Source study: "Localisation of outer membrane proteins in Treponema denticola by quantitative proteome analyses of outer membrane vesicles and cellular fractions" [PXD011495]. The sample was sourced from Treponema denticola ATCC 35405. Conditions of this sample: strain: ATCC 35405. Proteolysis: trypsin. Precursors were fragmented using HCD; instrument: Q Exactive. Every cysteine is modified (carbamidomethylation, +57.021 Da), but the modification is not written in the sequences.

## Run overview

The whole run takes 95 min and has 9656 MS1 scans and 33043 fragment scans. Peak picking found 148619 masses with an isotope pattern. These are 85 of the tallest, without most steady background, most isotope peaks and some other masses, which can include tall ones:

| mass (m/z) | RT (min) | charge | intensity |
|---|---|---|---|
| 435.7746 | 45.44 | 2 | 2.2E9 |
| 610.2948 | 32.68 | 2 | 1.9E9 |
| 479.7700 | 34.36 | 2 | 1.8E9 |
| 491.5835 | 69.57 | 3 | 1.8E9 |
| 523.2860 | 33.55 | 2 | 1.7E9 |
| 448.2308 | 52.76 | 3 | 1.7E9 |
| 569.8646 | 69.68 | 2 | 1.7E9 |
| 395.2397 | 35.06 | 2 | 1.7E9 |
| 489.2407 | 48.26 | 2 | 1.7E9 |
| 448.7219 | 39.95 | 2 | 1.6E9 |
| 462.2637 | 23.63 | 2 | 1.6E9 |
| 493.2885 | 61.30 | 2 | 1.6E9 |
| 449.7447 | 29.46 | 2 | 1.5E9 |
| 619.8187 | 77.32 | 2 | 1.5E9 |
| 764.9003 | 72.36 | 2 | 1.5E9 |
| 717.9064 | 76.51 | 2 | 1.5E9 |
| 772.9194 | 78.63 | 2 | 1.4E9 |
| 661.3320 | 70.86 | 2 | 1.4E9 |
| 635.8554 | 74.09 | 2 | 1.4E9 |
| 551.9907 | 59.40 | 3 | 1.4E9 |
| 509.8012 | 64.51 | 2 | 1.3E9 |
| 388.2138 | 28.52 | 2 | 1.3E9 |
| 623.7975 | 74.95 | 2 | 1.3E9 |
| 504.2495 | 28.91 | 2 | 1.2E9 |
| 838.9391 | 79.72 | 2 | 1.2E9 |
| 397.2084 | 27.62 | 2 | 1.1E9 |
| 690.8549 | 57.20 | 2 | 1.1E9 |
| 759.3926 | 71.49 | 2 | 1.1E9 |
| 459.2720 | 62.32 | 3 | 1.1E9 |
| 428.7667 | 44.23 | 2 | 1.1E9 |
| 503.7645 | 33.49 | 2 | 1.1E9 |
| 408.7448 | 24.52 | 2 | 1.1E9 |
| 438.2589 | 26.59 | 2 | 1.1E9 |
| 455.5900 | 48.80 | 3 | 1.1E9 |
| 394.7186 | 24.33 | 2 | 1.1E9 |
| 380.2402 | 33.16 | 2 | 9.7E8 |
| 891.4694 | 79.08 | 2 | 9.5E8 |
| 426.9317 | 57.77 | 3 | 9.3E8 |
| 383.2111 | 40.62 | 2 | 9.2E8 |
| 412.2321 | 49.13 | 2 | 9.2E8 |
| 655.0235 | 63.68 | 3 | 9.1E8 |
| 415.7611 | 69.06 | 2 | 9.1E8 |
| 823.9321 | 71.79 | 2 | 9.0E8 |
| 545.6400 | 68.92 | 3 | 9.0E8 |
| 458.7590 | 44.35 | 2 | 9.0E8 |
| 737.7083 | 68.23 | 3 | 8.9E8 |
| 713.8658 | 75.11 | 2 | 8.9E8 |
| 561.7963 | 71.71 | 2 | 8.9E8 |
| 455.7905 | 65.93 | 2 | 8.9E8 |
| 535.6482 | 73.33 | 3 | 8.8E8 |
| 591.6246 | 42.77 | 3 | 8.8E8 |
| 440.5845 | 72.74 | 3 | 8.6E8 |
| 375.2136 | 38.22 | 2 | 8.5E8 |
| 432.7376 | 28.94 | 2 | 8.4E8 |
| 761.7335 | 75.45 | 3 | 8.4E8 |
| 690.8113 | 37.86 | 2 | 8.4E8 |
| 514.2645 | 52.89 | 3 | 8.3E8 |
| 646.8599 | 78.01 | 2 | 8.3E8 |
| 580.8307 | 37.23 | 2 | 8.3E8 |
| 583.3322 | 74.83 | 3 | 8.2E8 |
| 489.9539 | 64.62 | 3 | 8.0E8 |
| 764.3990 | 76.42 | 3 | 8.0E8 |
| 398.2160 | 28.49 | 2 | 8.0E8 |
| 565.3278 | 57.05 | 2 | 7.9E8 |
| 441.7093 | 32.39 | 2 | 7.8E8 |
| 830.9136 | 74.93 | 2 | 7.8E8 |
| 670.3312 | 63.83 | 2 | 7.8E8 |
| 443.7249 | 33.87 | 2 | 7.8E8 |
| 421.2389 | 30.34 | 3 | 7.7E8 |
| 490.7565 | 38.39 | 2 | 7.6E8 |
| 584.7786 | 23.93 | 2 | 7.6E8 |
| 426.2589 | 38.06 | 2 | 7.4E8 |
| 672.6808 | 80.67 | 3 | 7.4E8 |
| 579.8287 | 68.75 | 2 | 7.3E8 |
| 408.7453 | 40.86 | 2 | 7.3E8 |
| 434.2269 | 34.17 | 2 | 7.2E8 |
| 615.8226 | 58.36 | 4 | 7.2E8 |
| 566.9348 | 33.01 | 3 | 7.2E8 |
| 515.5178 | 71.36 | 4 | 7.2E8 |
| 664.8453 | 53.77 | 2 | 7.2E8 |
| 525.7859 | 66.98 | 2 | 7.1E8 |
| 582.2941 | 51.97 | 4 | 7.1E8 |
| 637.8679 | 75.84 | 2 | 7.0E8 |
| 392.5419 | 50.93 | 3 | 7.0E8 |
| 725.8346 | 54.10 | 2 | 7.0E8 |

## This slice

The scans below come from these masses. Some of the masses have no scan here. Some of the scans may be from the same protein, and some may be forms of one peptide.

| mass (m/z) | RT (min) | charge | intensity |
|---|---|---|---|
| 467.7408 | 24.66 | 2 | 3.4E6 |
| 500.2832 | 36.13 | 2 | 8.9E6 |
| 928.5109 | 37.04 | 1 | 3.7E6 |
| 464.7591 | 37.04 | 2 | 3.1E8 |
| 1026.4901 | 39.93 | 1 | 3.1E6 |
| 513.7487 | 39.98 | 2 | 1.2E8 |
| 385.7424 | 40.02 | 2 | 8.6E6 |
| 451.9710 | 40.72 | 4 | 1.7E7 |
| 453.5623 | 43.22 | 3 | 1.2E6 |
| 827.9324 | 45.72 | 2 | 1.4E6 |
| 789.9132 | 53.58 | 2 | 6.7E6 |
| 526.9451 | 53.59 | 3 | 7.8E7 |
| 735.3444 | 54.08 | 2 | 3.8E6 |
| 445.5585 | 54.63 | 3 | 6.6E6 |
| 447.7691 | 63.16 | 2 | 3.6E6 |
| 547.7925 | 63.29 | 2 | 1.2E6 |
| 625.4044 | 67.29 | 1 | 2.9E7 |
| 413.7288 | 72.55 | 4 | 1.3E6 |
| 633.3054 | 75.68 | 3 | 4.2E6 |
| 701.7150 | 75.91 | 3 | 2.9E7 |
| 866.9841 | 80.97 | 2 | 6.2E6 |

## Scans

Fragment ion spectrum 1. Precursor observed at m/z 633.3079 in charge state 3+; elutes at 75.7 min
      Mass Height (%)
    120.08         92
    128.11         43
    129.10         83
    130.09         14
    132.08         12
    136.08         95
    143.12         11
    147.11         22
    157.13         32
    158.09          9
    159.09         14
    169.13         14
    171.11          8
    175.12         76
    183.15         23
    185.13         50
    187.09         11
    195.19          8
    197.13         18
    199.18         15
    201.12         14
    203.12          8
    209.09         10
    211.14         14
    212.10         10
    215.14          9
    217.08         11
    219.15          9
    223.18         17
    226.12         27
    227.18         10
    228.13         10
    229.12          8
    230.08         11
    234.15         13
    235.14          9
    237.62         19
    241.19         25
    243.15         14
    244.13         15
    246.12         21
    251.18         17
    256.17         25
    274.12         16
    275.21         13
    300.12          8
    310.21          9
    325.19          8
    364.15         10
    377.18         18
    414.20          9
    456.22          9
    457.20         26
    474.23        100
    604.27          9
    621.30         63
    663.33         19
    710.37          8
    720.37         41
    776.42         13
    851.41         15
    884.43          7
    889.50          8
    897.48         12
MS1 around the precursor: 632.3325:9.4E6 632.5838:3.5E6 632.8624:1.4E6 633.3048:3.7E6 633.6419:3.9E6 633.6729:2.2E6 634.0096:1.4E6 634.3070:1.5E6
Interpretation: no confident match

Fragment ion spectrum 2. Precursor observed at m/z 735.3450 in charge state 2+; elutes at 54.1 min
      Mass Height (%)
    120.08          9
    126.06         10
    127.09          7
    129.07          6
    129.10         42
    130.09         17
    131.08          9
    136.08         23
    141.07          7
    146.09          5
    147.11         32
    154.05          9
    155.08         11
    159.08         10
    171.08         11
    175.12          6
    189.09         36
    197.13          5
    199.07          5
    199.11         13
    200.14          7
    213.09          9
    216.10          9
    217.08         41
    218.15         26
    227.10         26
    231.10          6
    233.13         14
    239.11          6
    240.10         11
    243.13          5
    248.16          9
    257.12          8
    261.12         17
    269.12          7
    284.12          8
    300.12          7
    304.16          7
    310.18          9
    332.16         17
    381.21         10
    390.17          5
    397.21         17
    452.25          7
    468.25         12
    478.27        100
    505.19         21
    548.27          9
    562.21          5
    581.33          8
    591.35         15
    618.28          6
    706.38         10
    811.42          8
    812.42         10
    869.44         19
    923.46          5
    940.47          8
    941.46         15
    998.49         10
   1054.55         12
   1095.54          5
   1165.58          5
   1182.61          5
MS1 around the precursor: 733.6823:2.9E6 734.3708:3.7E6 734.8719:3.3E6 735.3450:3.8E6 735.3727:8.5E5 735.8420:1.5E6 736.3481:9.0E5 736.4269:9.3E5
Interpretation: SETGPEYDIPYAK (confidence 0.99)
Assignments: 127.09 (internal GP-CO), 129.10 (y1-H2O), 130.09 (y1-NH3), 131.08 (internal TG-CO), 136.08 (imm(Y)), 141.07 (internal TG-H2O), 147.11 (y1), 155.08 (internal GP), 159.08 (internal TG), 189.09 (a2), 199.07 (b2-H2O), 199.11 (internal PE-CO), 200.14 (y2-H2O), 213.09 (internal ET-H2O), 217.08 (b2), 218.15 (y2), 227.10 (internal PE), 231.10 (internal ET), 233.13 (internal PY-CO), 261.12 (internal PY), 284.12 (internal GPE), 300.12 (b3-H2O), 332.16 (internal PYA), 381.21 (y3), 478.27 (y4), 505.19 (internal PEYD), 548.27 (y9++), 591.35 (y5), 618.28 (internal PEYDI), 706.38 (y6), 869.44 (y7), 998.49 (y8), 1095.54 (y9)

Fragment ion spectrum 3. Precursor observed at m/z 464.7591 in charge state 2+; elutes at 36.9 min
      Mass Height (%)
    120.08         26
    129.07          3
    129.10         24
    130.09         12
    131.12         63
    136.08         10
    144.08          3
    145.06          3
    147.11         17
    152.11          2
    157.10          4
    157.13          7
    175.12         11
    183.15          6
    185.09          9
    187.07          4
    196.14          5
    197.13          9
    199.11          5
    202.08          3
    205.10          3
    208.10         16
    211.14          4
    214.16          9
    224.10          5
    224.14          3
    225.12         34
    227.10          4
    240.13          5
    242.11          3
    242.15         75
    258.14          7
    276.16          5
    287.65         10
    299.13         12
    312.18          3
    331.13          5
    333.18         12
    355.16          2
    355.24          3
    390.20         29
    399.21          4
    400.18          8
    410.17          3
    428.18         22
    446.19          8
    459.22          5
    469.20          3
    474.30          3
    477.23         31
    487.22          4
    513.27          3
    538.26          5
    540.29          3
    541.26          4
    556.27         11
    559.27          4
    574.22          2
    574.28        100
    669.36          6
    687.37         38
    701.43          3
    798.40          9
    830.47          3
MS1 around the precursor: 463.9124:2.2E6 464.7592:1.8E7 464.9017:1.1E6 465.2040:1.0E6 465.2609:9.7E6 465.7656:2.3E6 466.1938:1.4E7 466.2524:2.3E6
Interpretation: LQLPSGGEK (confidence 0.99)
Assignments: 129.10 (y1-H2O), 130.09 (y1-NH3), 145.06 (internal SG), 147.11 (y1), 157.10 (internal PS-CO), 183.15 (internal LP-CO), 185.09 (internal PS), 187.07 (internal GE), 202.08 (internal SGG), 211.14 (internal LP), 214.16 (a2), 224.10 (internal PSG-H2O), 224.14 (b2-H2O), 225.12 (b2-NH3), 242.11 (internal PSG), 242.15 (b2), 258.14 (y2-H2O), 276.16 (y2), 287.65 (y6++), 299.13 (internal PSGG), 331.13 (internal SGGE), 333.18 (y3), 355.24 (b3), 390.20 (y4), 399.21 (y8-H2O++), 428.18 (internal PSGGE), 459.22 (y5-H2O), 477.23 (y5), 556.27 (y6-H2O), 574.28 (y6), 669.36 (y7-H2O), 687.37 (y7), 798.40 (y8-NH3)

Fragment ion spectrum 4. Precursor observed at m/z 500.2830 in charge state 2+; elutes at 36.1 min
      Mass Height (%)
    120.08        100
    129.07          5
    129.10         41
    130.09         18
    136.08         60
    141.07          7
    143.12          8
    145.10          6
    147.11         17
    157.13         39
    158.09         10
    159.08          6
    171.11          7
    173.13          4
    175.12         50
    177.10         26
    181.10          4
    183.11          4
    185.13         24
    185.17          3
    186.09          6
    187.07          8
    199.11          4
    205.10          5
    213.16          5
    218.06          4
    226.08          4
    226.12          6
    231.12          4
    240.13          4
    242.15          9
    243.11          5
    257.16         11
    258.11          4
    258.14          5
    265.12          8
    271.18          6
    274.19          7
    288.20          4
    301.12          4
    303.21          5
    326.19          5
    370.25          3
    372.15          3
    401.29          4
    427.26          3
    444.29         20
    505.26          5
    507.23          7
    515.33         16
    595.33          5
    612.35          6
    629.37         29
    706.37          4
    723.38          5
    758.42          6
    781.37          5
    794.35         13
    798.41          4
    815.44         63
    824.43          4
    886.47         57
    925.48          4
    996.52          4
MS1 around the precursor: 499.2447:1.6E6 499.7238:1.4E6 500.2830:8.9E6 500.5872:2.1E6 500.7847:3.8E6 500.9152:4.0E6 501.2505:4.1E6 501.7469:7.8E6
Interpretation: unidentified

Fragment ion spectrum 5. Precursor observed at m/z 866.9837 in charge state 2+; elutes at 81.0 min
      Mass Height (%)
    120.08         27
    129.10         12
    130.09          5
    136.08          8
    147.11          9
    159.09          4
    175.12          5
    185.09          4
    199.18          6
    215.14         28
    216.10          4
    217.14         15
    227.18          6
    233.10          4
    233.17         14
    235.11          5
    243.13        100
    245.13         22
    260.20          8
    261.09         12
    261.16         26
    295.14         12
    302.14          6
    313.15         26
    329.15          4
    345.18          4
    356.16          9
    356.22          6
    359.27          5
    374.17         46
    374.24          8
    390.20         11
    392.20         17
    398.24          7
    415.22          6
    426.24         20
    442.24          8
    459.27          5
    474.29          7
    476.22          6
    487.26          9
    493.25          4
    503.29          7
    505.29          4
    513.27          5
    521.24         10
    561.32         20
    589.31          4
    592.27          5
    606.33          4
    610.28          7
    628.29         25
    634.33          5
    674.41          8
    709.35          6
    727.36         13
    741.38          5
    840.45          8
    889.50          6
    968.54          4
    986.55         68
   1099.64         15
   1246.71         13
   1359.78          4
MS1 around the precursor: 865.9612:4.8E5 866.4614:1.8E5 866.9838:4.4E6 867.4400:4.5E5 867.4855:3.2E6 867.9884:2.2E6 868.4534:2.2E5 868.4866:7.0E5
Interpretation: IEMLFLPSQISDVLK (confidence 0.99)
Assignments: 120.08 (imm(F)), 129.10 (y1-H2O), 130.09 (y1-NH3), 147.11 (y1), 185.09 (internal PS), 215.14 (a2), 216.10 (internal SQ), 217.14 (internal ML-CO), 233.10 (internal EM-CO), 233.17 (internal LF-CO), 243.13 (b2), 245.13 (internal ML), 260.20 (y2), 261.09 (internal EM), 261.16 (internal LF), 295.14 (internal PSQ-H2O), 302.14 (internal SDV), 313.15 (internal PSQ), 356.16 (b3-H2O), 359.27 (y3), 374.17 (b3), 374.24 (internal LFL), 392.20 (internal MLF), 415.22 (internal ISDV), 426.24 (internal LPSQ), 459.27 (a4), 474.29 (y4), 487.26 (b4), 505.29 (internal MLFL), 521.24 (internal EMLF), 561.32 (y5), 606.33 (a5), 628.29 (internal PSQISD), 634.33 (b5), 674.41 (y6), 889.50 (y8), 968.54 (y9-H2O), 986.55 (y9), 1099.64 (y10), 1246.71 (y11), 1359.78 (y12)

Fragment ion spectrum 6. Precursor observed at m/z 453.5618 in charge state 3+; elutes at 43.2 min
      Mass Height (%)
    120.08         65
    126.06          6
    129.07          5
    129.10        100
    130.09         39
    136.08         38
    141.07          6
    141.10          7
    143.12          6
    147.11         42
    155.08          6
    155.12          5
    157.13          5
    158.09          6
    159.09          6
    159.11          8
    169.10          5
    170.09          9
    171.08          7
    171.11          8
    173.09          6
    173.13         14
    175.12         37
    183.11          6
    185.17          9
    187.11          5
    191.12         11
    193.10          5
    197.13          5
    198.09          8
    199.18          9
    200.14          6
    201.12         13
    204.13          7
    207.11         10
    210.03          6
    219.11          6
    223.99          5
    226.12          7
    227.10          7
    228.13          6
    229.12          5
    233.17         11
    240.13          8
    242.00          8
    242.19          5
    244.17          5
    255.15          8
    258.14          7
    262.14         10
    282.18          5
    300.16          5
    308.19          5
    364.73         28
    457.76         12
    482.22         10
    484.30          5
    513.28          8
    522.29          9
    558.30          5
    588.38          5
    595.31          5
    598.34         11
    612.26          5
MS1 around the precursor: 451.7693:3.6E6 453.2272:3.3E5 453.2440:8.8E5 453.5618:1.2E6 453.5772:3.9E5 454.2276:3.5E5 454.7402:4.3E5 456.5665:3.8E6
Interpretation: KEMSSSILGYDK at M+1 (confidence 0.70)
Assignments: 129.10 (y1-H2O), 130.09 (y1-NH3), 136.08 (imm(Y)), 147.11 (y1), 240.13 (b2-H2O), 258.14 (b2), 262.14 (y2), 482.22 (y4), 595.31 (y5)

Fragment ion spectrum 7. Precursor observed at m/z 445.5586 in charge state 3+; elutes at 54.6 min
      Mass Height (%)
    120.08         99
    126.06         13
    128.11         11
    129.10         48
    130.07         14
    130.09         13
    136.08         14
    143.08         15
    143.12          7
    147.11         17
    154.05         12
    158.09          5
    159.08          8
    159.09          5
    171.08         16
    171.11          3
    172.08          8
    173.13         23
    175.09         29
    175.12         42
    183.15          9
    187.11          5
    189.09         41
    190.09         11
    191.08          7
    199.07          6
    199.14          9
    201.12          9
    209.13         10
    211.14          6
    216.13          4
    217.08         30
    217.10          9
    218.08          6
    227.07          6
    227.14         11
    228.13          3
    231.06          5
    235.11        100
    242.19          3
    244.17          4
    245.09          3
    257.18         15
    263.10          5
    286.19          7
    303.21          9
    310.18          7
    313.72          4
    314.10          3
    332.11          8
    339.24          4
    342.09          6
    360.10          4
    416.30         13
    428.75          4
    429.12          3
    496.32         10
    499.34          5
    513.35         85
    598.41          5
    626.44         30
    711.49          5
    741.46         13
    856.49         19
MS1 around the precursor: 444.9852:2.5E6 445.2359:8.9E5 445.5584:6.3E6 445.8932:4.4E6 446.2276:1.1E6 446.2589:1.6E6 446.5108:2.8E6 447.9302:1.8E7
Interpretation: DFSEDDLPLKR (confidence 0.99)
Assignments: 120.08 (imm(F)), 158.09 (y1-NH3), 175.12 (y1), 183.15 (internal LP-CO), 189.09 (internal SE-CO), 199.07 (internal SE-H2O), 211.14 (internal LP), 217.08 (internal SE), 231.06 (internal DD), 235.11 (a2), 242.19 (internal LK), 245.09 (b2-H2O), 257.18 (y4++), 263.10 (b2), 286.19 (y2-NH3), 303.21 (y2), 313.72 (y5++), 314.10 (internal SED-H2O), 332.11 (internal SED), 339.24 (internal PLK), 342.09 (internal EDD-H2O), 360.10 (internal EDD), 416.30 (y3), 428.75 (y7++), 496.32 (y4-NH3), 513.35 (y4), 626.44 (y5), 741.46 (y6), 856.49 (y7)

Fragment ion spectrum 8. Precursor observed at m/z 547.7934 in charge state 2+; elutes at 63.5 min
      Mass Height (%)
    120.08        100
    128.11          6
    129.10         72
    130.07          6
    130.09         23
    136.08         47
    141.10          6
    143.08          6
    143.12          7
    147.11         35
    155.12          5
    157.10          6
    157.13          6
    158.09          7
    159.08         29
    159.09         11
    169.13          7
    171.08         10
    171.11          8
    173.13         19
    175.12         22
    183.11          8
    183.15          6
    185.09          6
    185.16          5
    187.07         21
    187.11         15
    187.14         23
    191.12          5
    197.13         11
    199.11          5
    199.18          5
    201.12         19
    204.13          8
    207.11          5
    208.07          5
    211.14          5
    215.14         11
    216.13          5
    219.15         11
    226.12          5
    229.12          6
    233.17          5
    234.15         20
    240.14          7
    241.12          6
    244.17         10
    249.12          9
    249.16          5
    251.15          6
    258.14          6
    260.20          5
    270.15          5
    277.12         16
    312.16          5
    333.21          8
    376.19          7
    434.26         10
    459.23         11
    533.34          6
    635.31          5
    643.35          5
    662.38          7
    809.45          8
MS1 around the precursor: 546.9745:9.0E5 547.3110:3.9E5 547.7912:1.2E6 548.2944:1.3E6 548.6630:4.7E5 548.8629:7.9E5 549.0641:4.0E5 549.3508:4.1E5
Interpretation: DAVFEVTVSK (confidence 0.99)
Assignments: 120.08 (imm(F)), 129.10 (y1-H2O), 130.09 (y1-NH3), 147.11 (y1), 159.08 (a2), 187.07 (b2), 216.13 (y2-H2O), 234.15 (y2), 258.14 (a3), 333.21 (y3), 376.19 (internal VFE), 434.26 (y4), 533.34 (y5), 662.38 (y6), 809.45 (y7)

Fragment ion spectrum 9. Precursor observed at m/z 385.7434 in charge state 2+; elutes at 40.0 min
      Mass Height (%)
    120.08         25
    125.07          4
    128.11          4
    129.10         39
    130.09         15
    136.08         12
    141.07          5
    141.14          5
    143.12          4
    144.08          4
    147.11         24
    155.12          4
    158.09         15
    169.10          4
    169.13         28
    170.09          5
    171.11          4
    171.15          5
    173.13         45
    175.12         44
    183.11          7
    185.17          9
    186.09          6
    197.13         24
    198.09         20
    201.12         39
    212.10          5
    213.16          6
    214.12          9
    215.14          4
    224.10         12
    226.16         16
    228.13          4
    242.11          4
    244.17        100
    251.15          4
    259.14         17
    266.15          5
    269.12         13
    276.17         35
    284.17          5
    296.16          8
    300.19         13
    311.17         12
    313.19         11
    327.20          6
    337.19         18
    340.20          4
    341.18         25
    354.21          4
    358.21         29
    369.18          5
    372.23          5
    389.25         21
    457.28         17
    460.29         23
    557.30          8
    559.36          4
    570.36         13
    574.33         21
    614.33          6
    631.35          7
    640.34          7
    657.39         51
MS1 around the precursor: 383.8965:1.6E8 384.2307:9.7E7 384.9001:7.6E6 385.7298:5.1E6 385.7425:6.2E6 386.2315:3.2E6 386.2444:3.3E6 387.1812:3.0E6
Interpretation: ISLVNPK (confidence 0.99)
Assignments: 129.10 (y1-H2O), 130.09 (y1-NH3), 147.11 (y1), 173.13 (a2), 183.11 (b2-H2O), 201.12 (b2), 226.16 (y2-H2O), 244.17 (y2), 300.19 (internal SLV), 311.17 (internal VNP), 327.20 (internal LVN), 340.20 (y3-H2O), 341.18 (y3-NH3), 358.21 (y3), 457.28 (y4), 570.36 (y5)

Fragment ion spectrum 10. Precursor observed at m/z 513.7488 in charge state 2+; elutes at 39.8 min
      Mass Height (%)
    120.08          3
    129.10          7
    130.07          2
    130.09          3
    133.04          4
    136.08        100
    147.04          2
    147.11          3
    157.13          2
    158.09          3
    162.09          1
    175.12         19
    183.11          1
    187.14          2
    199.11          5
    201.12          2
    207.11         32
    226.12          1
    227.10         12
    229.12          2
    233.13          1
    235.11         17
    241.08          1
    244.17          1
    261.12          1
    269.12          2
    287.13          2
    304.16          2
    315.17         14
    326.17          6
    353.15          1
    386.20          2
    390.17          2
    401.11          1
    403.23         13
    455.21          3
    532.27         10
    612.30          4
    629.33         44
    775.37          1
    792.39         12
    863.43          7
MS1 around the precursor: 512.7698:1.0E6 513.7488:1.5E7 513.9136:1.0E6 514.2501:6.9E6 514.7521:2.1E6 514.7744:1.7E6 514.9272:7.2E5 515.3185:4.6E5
Interpretation: YAYPEVER (confidence 0.99)
Assignments: 136.08 (imm(Y)), 158.09 (y1-NH3), 175.12 (y1), 199.11 (internal PE-CO), 201.12 (internal EV-CO), 207.11 (a2), 227.10 (internal PE), 229.12 (internal EV), 233.13 (internal YP-CO), 235.11 (b2), 261.12 (internal YP), 287.13 (y2-NH3), 304.16 (y2), 315.17 (y5++), 326.17 (internal PEV), 386.20 (y3-NH3), 390.17 (internal YPE), 403.23 (y3), 455.21 (internal PEVE), 532.27 (y4), 612.30 (y5-NH3), 629.33 (y5), 775.37 (y6-NH3), 792.39 (y6), 863.43 (y7)

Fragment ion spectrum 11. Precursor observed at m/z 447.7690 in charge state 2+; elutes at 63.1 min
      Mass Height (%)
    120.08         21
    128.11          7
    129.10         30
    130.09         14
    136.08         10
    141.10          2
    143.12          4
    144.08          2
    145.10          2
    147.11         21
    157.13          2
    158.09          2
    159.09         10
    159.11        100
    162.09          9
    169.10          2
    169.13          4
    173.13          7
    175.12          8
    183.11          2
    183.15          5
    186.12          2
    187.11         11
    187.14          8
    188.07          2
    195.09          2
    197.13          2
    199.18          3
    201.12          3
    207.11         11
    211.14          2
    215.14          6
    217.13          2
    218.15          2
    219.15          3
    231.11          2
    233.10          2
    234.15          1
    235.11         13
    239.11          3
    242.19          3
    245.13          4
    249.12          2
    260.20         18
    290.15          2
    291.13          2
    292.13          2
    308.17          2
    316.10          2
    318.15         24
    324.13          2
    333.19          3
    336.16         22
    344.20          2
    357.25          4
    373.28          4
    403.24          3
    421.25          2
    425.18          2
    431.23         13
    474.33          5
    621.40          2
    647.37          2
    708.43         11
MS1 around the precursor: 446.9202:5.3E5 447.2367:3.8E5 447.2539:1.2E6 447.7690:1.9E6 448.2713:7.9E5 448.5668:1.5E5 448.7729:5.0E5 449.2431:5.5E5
Interpretation: SVSFTILK (confidence 0.99)
Assignments: 120.08 (imm(F)), 129.10 (y1-H2O), 130.09 (y1-NH3), 147.11 (y1), 159.11 (a2), 169.10 (b2-H2O), 187.11 (b2), 187.14 (internal TI-CO), 197.13 (internal TI-H2O), 207.11 (internal SF-CO), 215.14 (internal TI), 231.11 (internal FT-H2O), 235.11 (internal SF), 242.19 (y2-H2O), 249.12 (internal FT), 260.20 (y2), 318.15 (internal SFT-H2O), 336.16 (internal SFT), 373.28 (y3), 474.33 (y4), 621.40 (y5), 708.43 (y6)

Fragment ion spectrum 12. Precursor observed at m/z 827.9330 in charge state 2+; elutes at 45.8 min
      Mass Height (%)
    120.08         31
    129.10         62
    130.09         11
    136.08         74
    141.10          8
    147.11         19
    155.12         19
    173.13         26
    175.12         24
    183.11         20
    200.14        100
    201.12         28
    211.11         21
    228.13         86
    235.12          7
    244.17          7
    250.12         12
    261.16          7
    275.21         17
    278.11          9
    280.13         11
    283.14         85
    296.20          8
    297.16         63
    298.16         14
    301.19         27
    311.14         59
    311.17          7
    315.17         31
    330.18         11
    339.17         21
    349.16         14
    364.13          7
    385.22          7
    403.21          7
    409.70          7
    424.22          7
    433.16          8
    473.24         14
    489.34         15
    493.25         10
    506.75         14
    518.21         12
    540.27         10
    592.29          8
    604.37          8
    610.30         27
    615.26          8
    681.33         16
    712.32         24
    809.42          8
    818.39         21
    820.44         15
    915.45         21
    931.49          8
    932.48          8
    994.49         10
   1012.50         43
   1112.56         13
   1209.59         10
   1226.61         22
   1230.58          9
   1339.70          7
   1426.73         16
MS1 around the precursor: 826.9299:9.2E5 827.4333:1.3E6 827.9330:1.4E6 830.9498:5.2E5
Interpretation: NLSINYQ(deam)SEDTLKK at M+1 (confidence 0.40); else NLSINYQSEDTLKK at M+2 (confidence 0.40); else NLSIN(deam)YQSEDTLKK at M+1 (confidence 0.10)
The extra dalton could be deamidation or an isotope peak.
Assignments, assuming the first: 129.10 (y1-H2O), 130.09 (y1-NH3), 136.08 (imm(Y)), 147.11 (y1), 200.14 (a2), 211.11 (b2-NH3), 228.13 (b2), 275.21 (y2), 297.16 (b3-H2O), 315.17 (b3), 433.16 (internal SEDT), 489.34 (y4), 604.37 (y5), 820.44 (y7)

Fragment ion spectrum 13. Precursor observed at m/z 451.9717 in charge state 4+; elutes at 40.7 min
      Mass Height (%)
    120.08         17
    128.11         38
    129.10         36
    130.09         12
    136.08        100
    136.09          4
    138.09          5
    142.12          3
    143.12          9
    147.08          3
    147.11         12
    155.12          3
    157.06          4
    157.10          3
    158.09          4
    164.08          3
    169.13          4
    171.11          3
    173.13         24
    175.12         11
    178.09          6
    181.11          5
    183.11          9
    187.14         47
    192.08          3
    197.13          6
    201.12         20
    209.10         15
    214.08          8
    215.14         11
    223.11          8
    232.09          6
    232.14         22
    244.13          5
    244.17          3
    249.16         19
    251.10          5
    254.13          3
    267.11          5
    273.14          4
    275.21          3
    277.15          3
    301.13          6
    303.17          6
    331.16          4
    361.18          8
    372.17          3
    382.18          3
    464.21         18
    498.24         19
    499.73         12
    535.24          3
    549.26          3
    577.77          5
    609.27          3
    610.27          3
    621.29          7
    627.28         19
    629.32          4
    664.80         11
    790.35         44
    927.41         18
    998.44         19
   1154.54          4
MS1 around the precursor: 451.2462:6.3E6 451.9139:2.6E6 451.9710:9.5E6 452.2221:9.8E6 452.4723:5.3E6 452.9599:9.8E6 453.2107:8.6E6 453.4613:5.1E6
Interpretation: VTLYSSGVAHYEHEGR (confidence 0.99)
Assignments: 129.10 (internal GV-CO), 136.08 (imm(Y)), 143.12 (internal VA-CO), 157.10 (internal GV), 158.09 (y1-NH3), 171.11 (internal VA), 173.13 (a2), 175.12 (y1), 181.11 (internal AH-CO), 183.11 (b2-H2O), 187.14 (internal TL-CO), 197.13 (internal TL-H2O), 201.12 (b2), 209.10 (internal AH), 214.08 (internal SSG-H2O), 215.14 (internal TL), 223.11 (internal YS-CO), 232.09 (internal SSG), 232.14 (y2), 244.13 (internal SGV), 249.16 (internal LY-CO), 251.10 (internal YS), 267.11 (internal EH), 273.14 (internal HY-CO), 277.15 (internal LY), 301.13 (internal HY), 331.16 (internal SSGV), 361.18 (y3), 372.17 (internal AHY), 464.21 (y7++), 498.24 (y4), 499.73 (y8++), 549.26 (y9++), 577.77 (y10++), 609.27 (y5-H2O), 621.29 (y11++), 627.28 (y5), 664.80 (y12++), 790.35 (y6), 927.41 (y7), 998.44 (y8), 1154.54 (y10)

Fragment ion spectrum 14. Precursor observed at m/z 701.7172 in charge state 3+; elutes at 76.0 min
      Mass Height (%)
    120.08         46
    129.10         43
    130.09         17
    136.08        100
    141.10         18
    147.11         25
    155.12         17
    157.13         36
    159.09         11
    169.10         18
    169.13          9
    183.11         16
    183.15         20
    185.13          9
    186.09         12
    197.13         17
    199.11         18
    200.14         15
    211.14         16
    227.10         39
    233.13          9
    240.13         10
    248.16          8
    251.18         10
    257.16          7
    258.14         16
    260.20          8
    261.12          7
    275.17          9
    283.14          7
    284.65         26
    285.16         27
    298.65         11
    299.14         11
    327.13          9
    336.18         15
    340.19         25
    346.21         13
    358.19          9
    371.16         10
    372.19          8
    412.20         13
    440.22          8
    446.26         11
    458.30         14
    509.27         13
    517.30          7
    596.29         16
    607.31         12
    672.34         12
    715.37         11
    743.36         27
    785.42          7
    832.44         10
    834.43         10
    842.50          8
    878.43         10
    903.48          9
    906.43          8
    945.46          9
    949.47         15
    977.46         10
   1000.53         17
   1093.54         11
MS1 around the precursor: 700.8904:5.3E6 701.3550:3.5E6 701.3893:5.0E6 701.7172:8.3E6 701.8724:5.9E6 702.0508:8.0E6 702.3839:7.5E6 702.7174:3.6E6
Interpretation: AIGDGKFTITVPASDLAGLEK (confidence 0.90)
Assignments: 120.08 (imm(F)), 129.10 (y1-H2O), 130.09 (y1-NH3), 147.11 (y1), 157.13 (a2), 185.13 (b2), 258.14 (y2-H2O), 336.18 (b7-H2O++), 371.16 (internal PASD), 446.26 (y4), 517.30 (y5), 672.34 (b7-NH3), 785.42 (b16-NH3++), 832.44 (y8), 1000.53 (y10)

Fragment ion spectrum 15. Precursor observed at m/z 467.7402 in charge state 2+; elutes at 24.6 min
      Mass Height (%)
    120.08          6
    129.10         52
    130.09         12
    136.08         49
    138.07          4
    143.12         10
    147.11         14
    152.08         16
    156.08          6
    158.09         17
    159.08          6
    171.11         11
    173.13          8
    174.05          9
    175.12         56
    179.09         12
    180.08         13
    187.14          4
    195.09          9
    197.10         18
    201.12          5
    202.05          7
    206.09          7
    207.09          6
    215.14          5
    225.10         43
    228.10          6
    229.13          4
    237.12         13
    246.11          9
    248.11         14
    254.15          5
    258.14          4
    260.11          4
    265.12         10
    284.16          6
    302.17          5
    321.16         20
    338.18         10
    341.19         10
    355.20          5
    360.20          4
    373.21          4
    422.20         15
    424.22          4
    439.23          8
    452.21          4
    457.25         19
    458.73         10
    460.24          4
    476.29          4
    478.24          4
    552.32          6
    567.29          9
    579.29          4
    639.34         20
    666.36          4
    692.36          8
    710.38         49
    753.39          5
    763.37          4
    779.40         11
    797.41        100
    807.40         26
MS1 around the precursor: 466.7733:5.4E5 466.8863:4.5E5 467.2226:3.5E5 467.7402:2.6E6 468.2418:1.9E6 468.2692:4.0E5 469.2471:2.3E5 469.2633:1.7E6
Interpretation: HSASLTYR (confidence 0.99)
Assignments: 136.08 (imm(Y)), 158.09 (y1-NH3), 159.08 (internal SA), 173.13 (internal SL-CO), 175.12 (y1), 187.14 (internal LT-CO), 197.10 (a2), 201.12 (internal SL), 207.09 (b2-H2O), 215.14 (internal LT), 225.10 (b2), 228.10 (internal SAS-H2O), 237.12 (internal TY-CO), 246.11 (internal SAS), 265.12 (internal TY), 284.16 (internal SLT-H2O), 302.17 (internal SLT), 321.16 (y2-NH3), 338.18 (y2), 373.21 (internal ASLT), 422.20 (y3-NH3), 439.23 (y3), 458.73 (prec-H2O++), 478.24 (b5-H2O), 552.32 (y4), 579.29 (b6-H2O), 639.34 (y5), 710.38 (y6), 779.40 (y7-H2O), 797.41 (y7)

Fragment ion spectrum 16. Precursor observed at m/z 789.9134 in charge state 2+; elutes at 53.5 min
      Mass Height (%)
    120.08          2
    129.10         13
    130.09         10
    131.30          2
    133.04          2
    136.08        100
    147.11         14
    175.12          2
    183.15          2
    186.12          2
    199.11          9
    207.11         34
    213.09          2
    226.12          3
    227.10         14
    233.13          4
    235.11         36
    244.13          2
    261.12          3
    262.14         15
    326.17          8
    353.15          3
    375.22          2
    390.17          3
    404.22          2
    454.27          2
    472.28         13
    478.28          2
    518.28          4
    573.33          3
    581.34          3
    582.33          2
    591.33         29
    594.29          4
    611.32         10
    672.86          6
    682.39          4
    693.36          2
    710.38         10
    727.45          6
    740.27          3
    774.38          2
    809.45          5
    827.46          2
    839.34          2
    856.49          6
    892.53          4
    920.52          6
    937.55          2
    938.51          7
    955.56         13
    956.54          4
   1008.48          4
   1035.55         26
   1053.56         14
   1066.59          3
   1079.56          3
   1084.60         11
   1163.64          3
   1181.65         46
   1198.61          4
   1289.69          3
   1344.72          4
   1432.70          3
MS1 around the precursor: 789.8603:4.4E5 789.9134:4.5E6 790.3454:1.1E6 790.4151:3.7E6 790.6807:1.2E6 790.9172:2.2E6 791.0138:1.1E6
Compared with scan 10, this peptide measures about 552.33 Da heavier. Recurring here: scan 10's b2. Moved by the same mass: scan 10's y1 to 727.45 (y6 here), y2 to 856.49 (y7 here), y3 to 955.56 (y8 here), y4 to 1084.60 (y9 here), y5 to 1181.65 (y10 here).
Interpretation: YAYPEVERVPLDK (confidence 0.99)
Assignments: 129.10 (y1-H2O), 130.09 (y1-NH3), 136.08 (imm(Y)), 147.11 (y1), 199.11 (internal PE-CO), 207.11 (a2), 227.10 (internal PE), 233.13 (internal YP-CO), 235.11 (b2), 244.13 (y2-H2O), 261.12 (internal YP), 262.14 (y2), 326.17 (internal PEV), 375.22 (y3), 390.17 (internal YPE), 454.27 (y4-H2O), 472.28 (y4), 478.28 (y8++), 582.33 (y10-H2O++), 591.33 (y10++), 594.29 (b10-NH3++), 611.32 (internal PEVER), 672.86 (y11++), 710.38 (internal PEVERV), 727.45 (y6), 856.49 (y7), 937.55 (y8-H2O), 955.56 (y8), 1008.48 (b8), 1066.59 (y9-H2O), 1084.60 (y9), 1163.64 (y10-H2O), 1181.65 (y10), 1344.72 (y11), 1432.70 (b12)

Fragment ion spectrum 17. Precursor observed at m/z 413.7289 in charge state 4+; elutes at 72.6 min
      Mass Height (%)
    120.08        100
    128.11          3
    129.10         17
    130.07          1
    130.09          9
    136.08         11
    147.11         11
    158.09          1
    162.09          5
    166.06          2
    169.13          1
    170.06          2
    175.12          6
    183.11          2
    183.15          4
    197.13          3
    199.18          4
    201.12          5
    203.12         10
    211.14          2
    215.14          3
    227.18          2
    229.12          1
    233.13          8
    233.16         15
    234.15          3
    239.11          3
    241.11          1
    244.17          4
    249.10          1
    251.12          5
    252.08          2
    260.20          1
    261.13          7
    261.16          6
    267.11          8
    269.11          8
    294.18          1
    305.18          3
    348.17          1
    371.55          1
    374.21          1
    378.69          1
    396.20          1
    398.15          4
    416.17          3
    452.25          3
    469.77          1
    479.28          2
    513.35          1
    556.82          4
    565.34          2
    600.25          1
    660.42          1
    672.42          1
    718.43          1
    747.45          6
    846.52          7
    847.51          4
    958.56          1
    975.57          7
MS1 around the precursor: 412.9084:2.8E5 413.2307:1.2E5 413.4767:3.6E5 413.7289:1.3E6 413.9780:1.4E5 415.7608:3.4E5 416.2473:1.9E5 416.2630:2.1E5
Interpretation: FLFMHEVSFRPIK at M+1 (confidence 0.99)
Assignments: 120.08 (imm(F)), 129.10 (y1-H2O), 130.09 (y1-NH3), 147.11 (y1), 183.15 (internal PI-CO), 201.12 (internal EV-CO), 211.14 (internal PI), 229.12 (internal EV), 233.16 (a2), 239.11 (internal HE-CO), 241.11 (internal MH-CO), 249.10 (internal HE-H2O), 260.20 (y2), 261.16 (b2), 267.11 (internal HE), 269.11 (internal MH), 371.55 (y9+++), 398.15 (internal MHE), 416.17 (internal FMH), 479.28 (y8-H2O++), 513.35 (y4), 556.82 (y9++), 660.42 (y5), 747.45 (y6), 846.52 (y7), 975.57 (y8)

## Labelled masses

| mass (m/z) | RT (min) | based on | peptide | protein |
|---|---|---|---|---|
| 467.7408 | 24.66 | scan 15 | HSASLTYR | Capsule assembly Wzi family protein (Q73NC1) |
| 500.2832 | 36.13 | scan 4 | unassigned | - |
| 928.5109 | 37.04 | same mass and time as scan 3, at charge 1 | LQLPSGGEK | Lipoprotein, putative (Q73NT0) |
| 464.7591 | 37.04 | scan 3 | LQLPSGGEK | Lipoprotein, putative (Q73NT0) |
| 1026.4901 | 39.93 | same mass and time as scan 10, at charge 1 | YAYPEVER | Lipoprotein, putative (Q73NT0) |
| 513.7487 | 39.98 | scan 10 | YAYPEVER | Lipoprotein, putative (Q73NT0) |
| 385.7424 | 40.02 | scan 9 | ISLVNPK | Capsule assembly Wzi family protein (Q73NC1) |
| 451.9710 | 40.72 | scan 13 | VTLYSSGVAHYEHEGR | DUF4139 domain-containing protein (Q73JA4) |
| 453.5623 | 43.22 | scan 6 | KEMSSSILGYDK at M+1 (uncertain) | Capsule assembly Wzi family protein (Q73NC1), if the peptide is right |
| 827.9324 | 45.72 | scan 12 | NLSINYQ(deam)SEDTLKK at M+1 (uncertain) | DUF4139 domain-containing protein (Q73JA4) |
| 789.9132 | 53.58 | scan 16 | YAYPEVERVPLDK | Lipoprotein, putative (Q73NT0) |
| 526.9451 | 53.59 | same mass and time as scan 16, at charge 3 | YAYPEVERVPLDK | Lipoprotein, putative (Q73NT0) |
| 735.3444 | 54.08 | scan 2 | SETGPEYDIPYAK | Capsule assembly Wzi family protein (Q73NC1) |
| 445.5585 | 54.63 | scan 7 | DFSEDDLPLKR | DUF4139 domain-containing protein (Q73JA4) |
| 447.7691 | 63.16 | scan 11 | SVSFTILK | Lipoprotein, putative (Q73NT0) |
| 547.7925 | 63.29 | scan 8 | DAVFEVTVSK | Lipoprotein, putative (Q73NT0) |
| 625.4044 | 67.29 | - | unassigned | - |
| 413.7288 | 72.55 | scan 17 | FLFMHEVSFRPIK at M+1 | Capsule assembly Wzi family protein (Q73NC1) |
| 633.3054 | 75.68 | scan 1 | unassigned | - |
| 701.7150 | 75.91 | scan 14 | AIGDGKFTITVPASDLAGLEK | Lipoprotein, putative (Q73NT0) |
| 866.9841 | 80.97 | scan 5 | IEMLFLPSQISDVLK | DUF4139 domain-containing protein (Q73JA4) |

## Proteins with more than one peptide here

- Scans 2, 9, 15 and 17: 4 peptides of Capsule assembly Wzi family protein (TDE_1234, Q73NC1). These scans cover residues 27-39, 266-278, 452-458 and 460-467 of its 561 residues. Scan 6 may belong here too.
- Scans 3, 8, 10, 11, 14 and 16: 6 peptides of Lipoprotein, putative (TDE_1072, Q73NT0). These scans cover residues 780-802, 809-817, 823-843 and 864-871 of its 871 residues.
- Scans 5, 7, 12 and 13: 4 peptides of DUF4139 domain-containing protein (TDE_2671, Q73JA4). These scans cover residues 13-39, 46-60 and 71-84 of its 649 residues.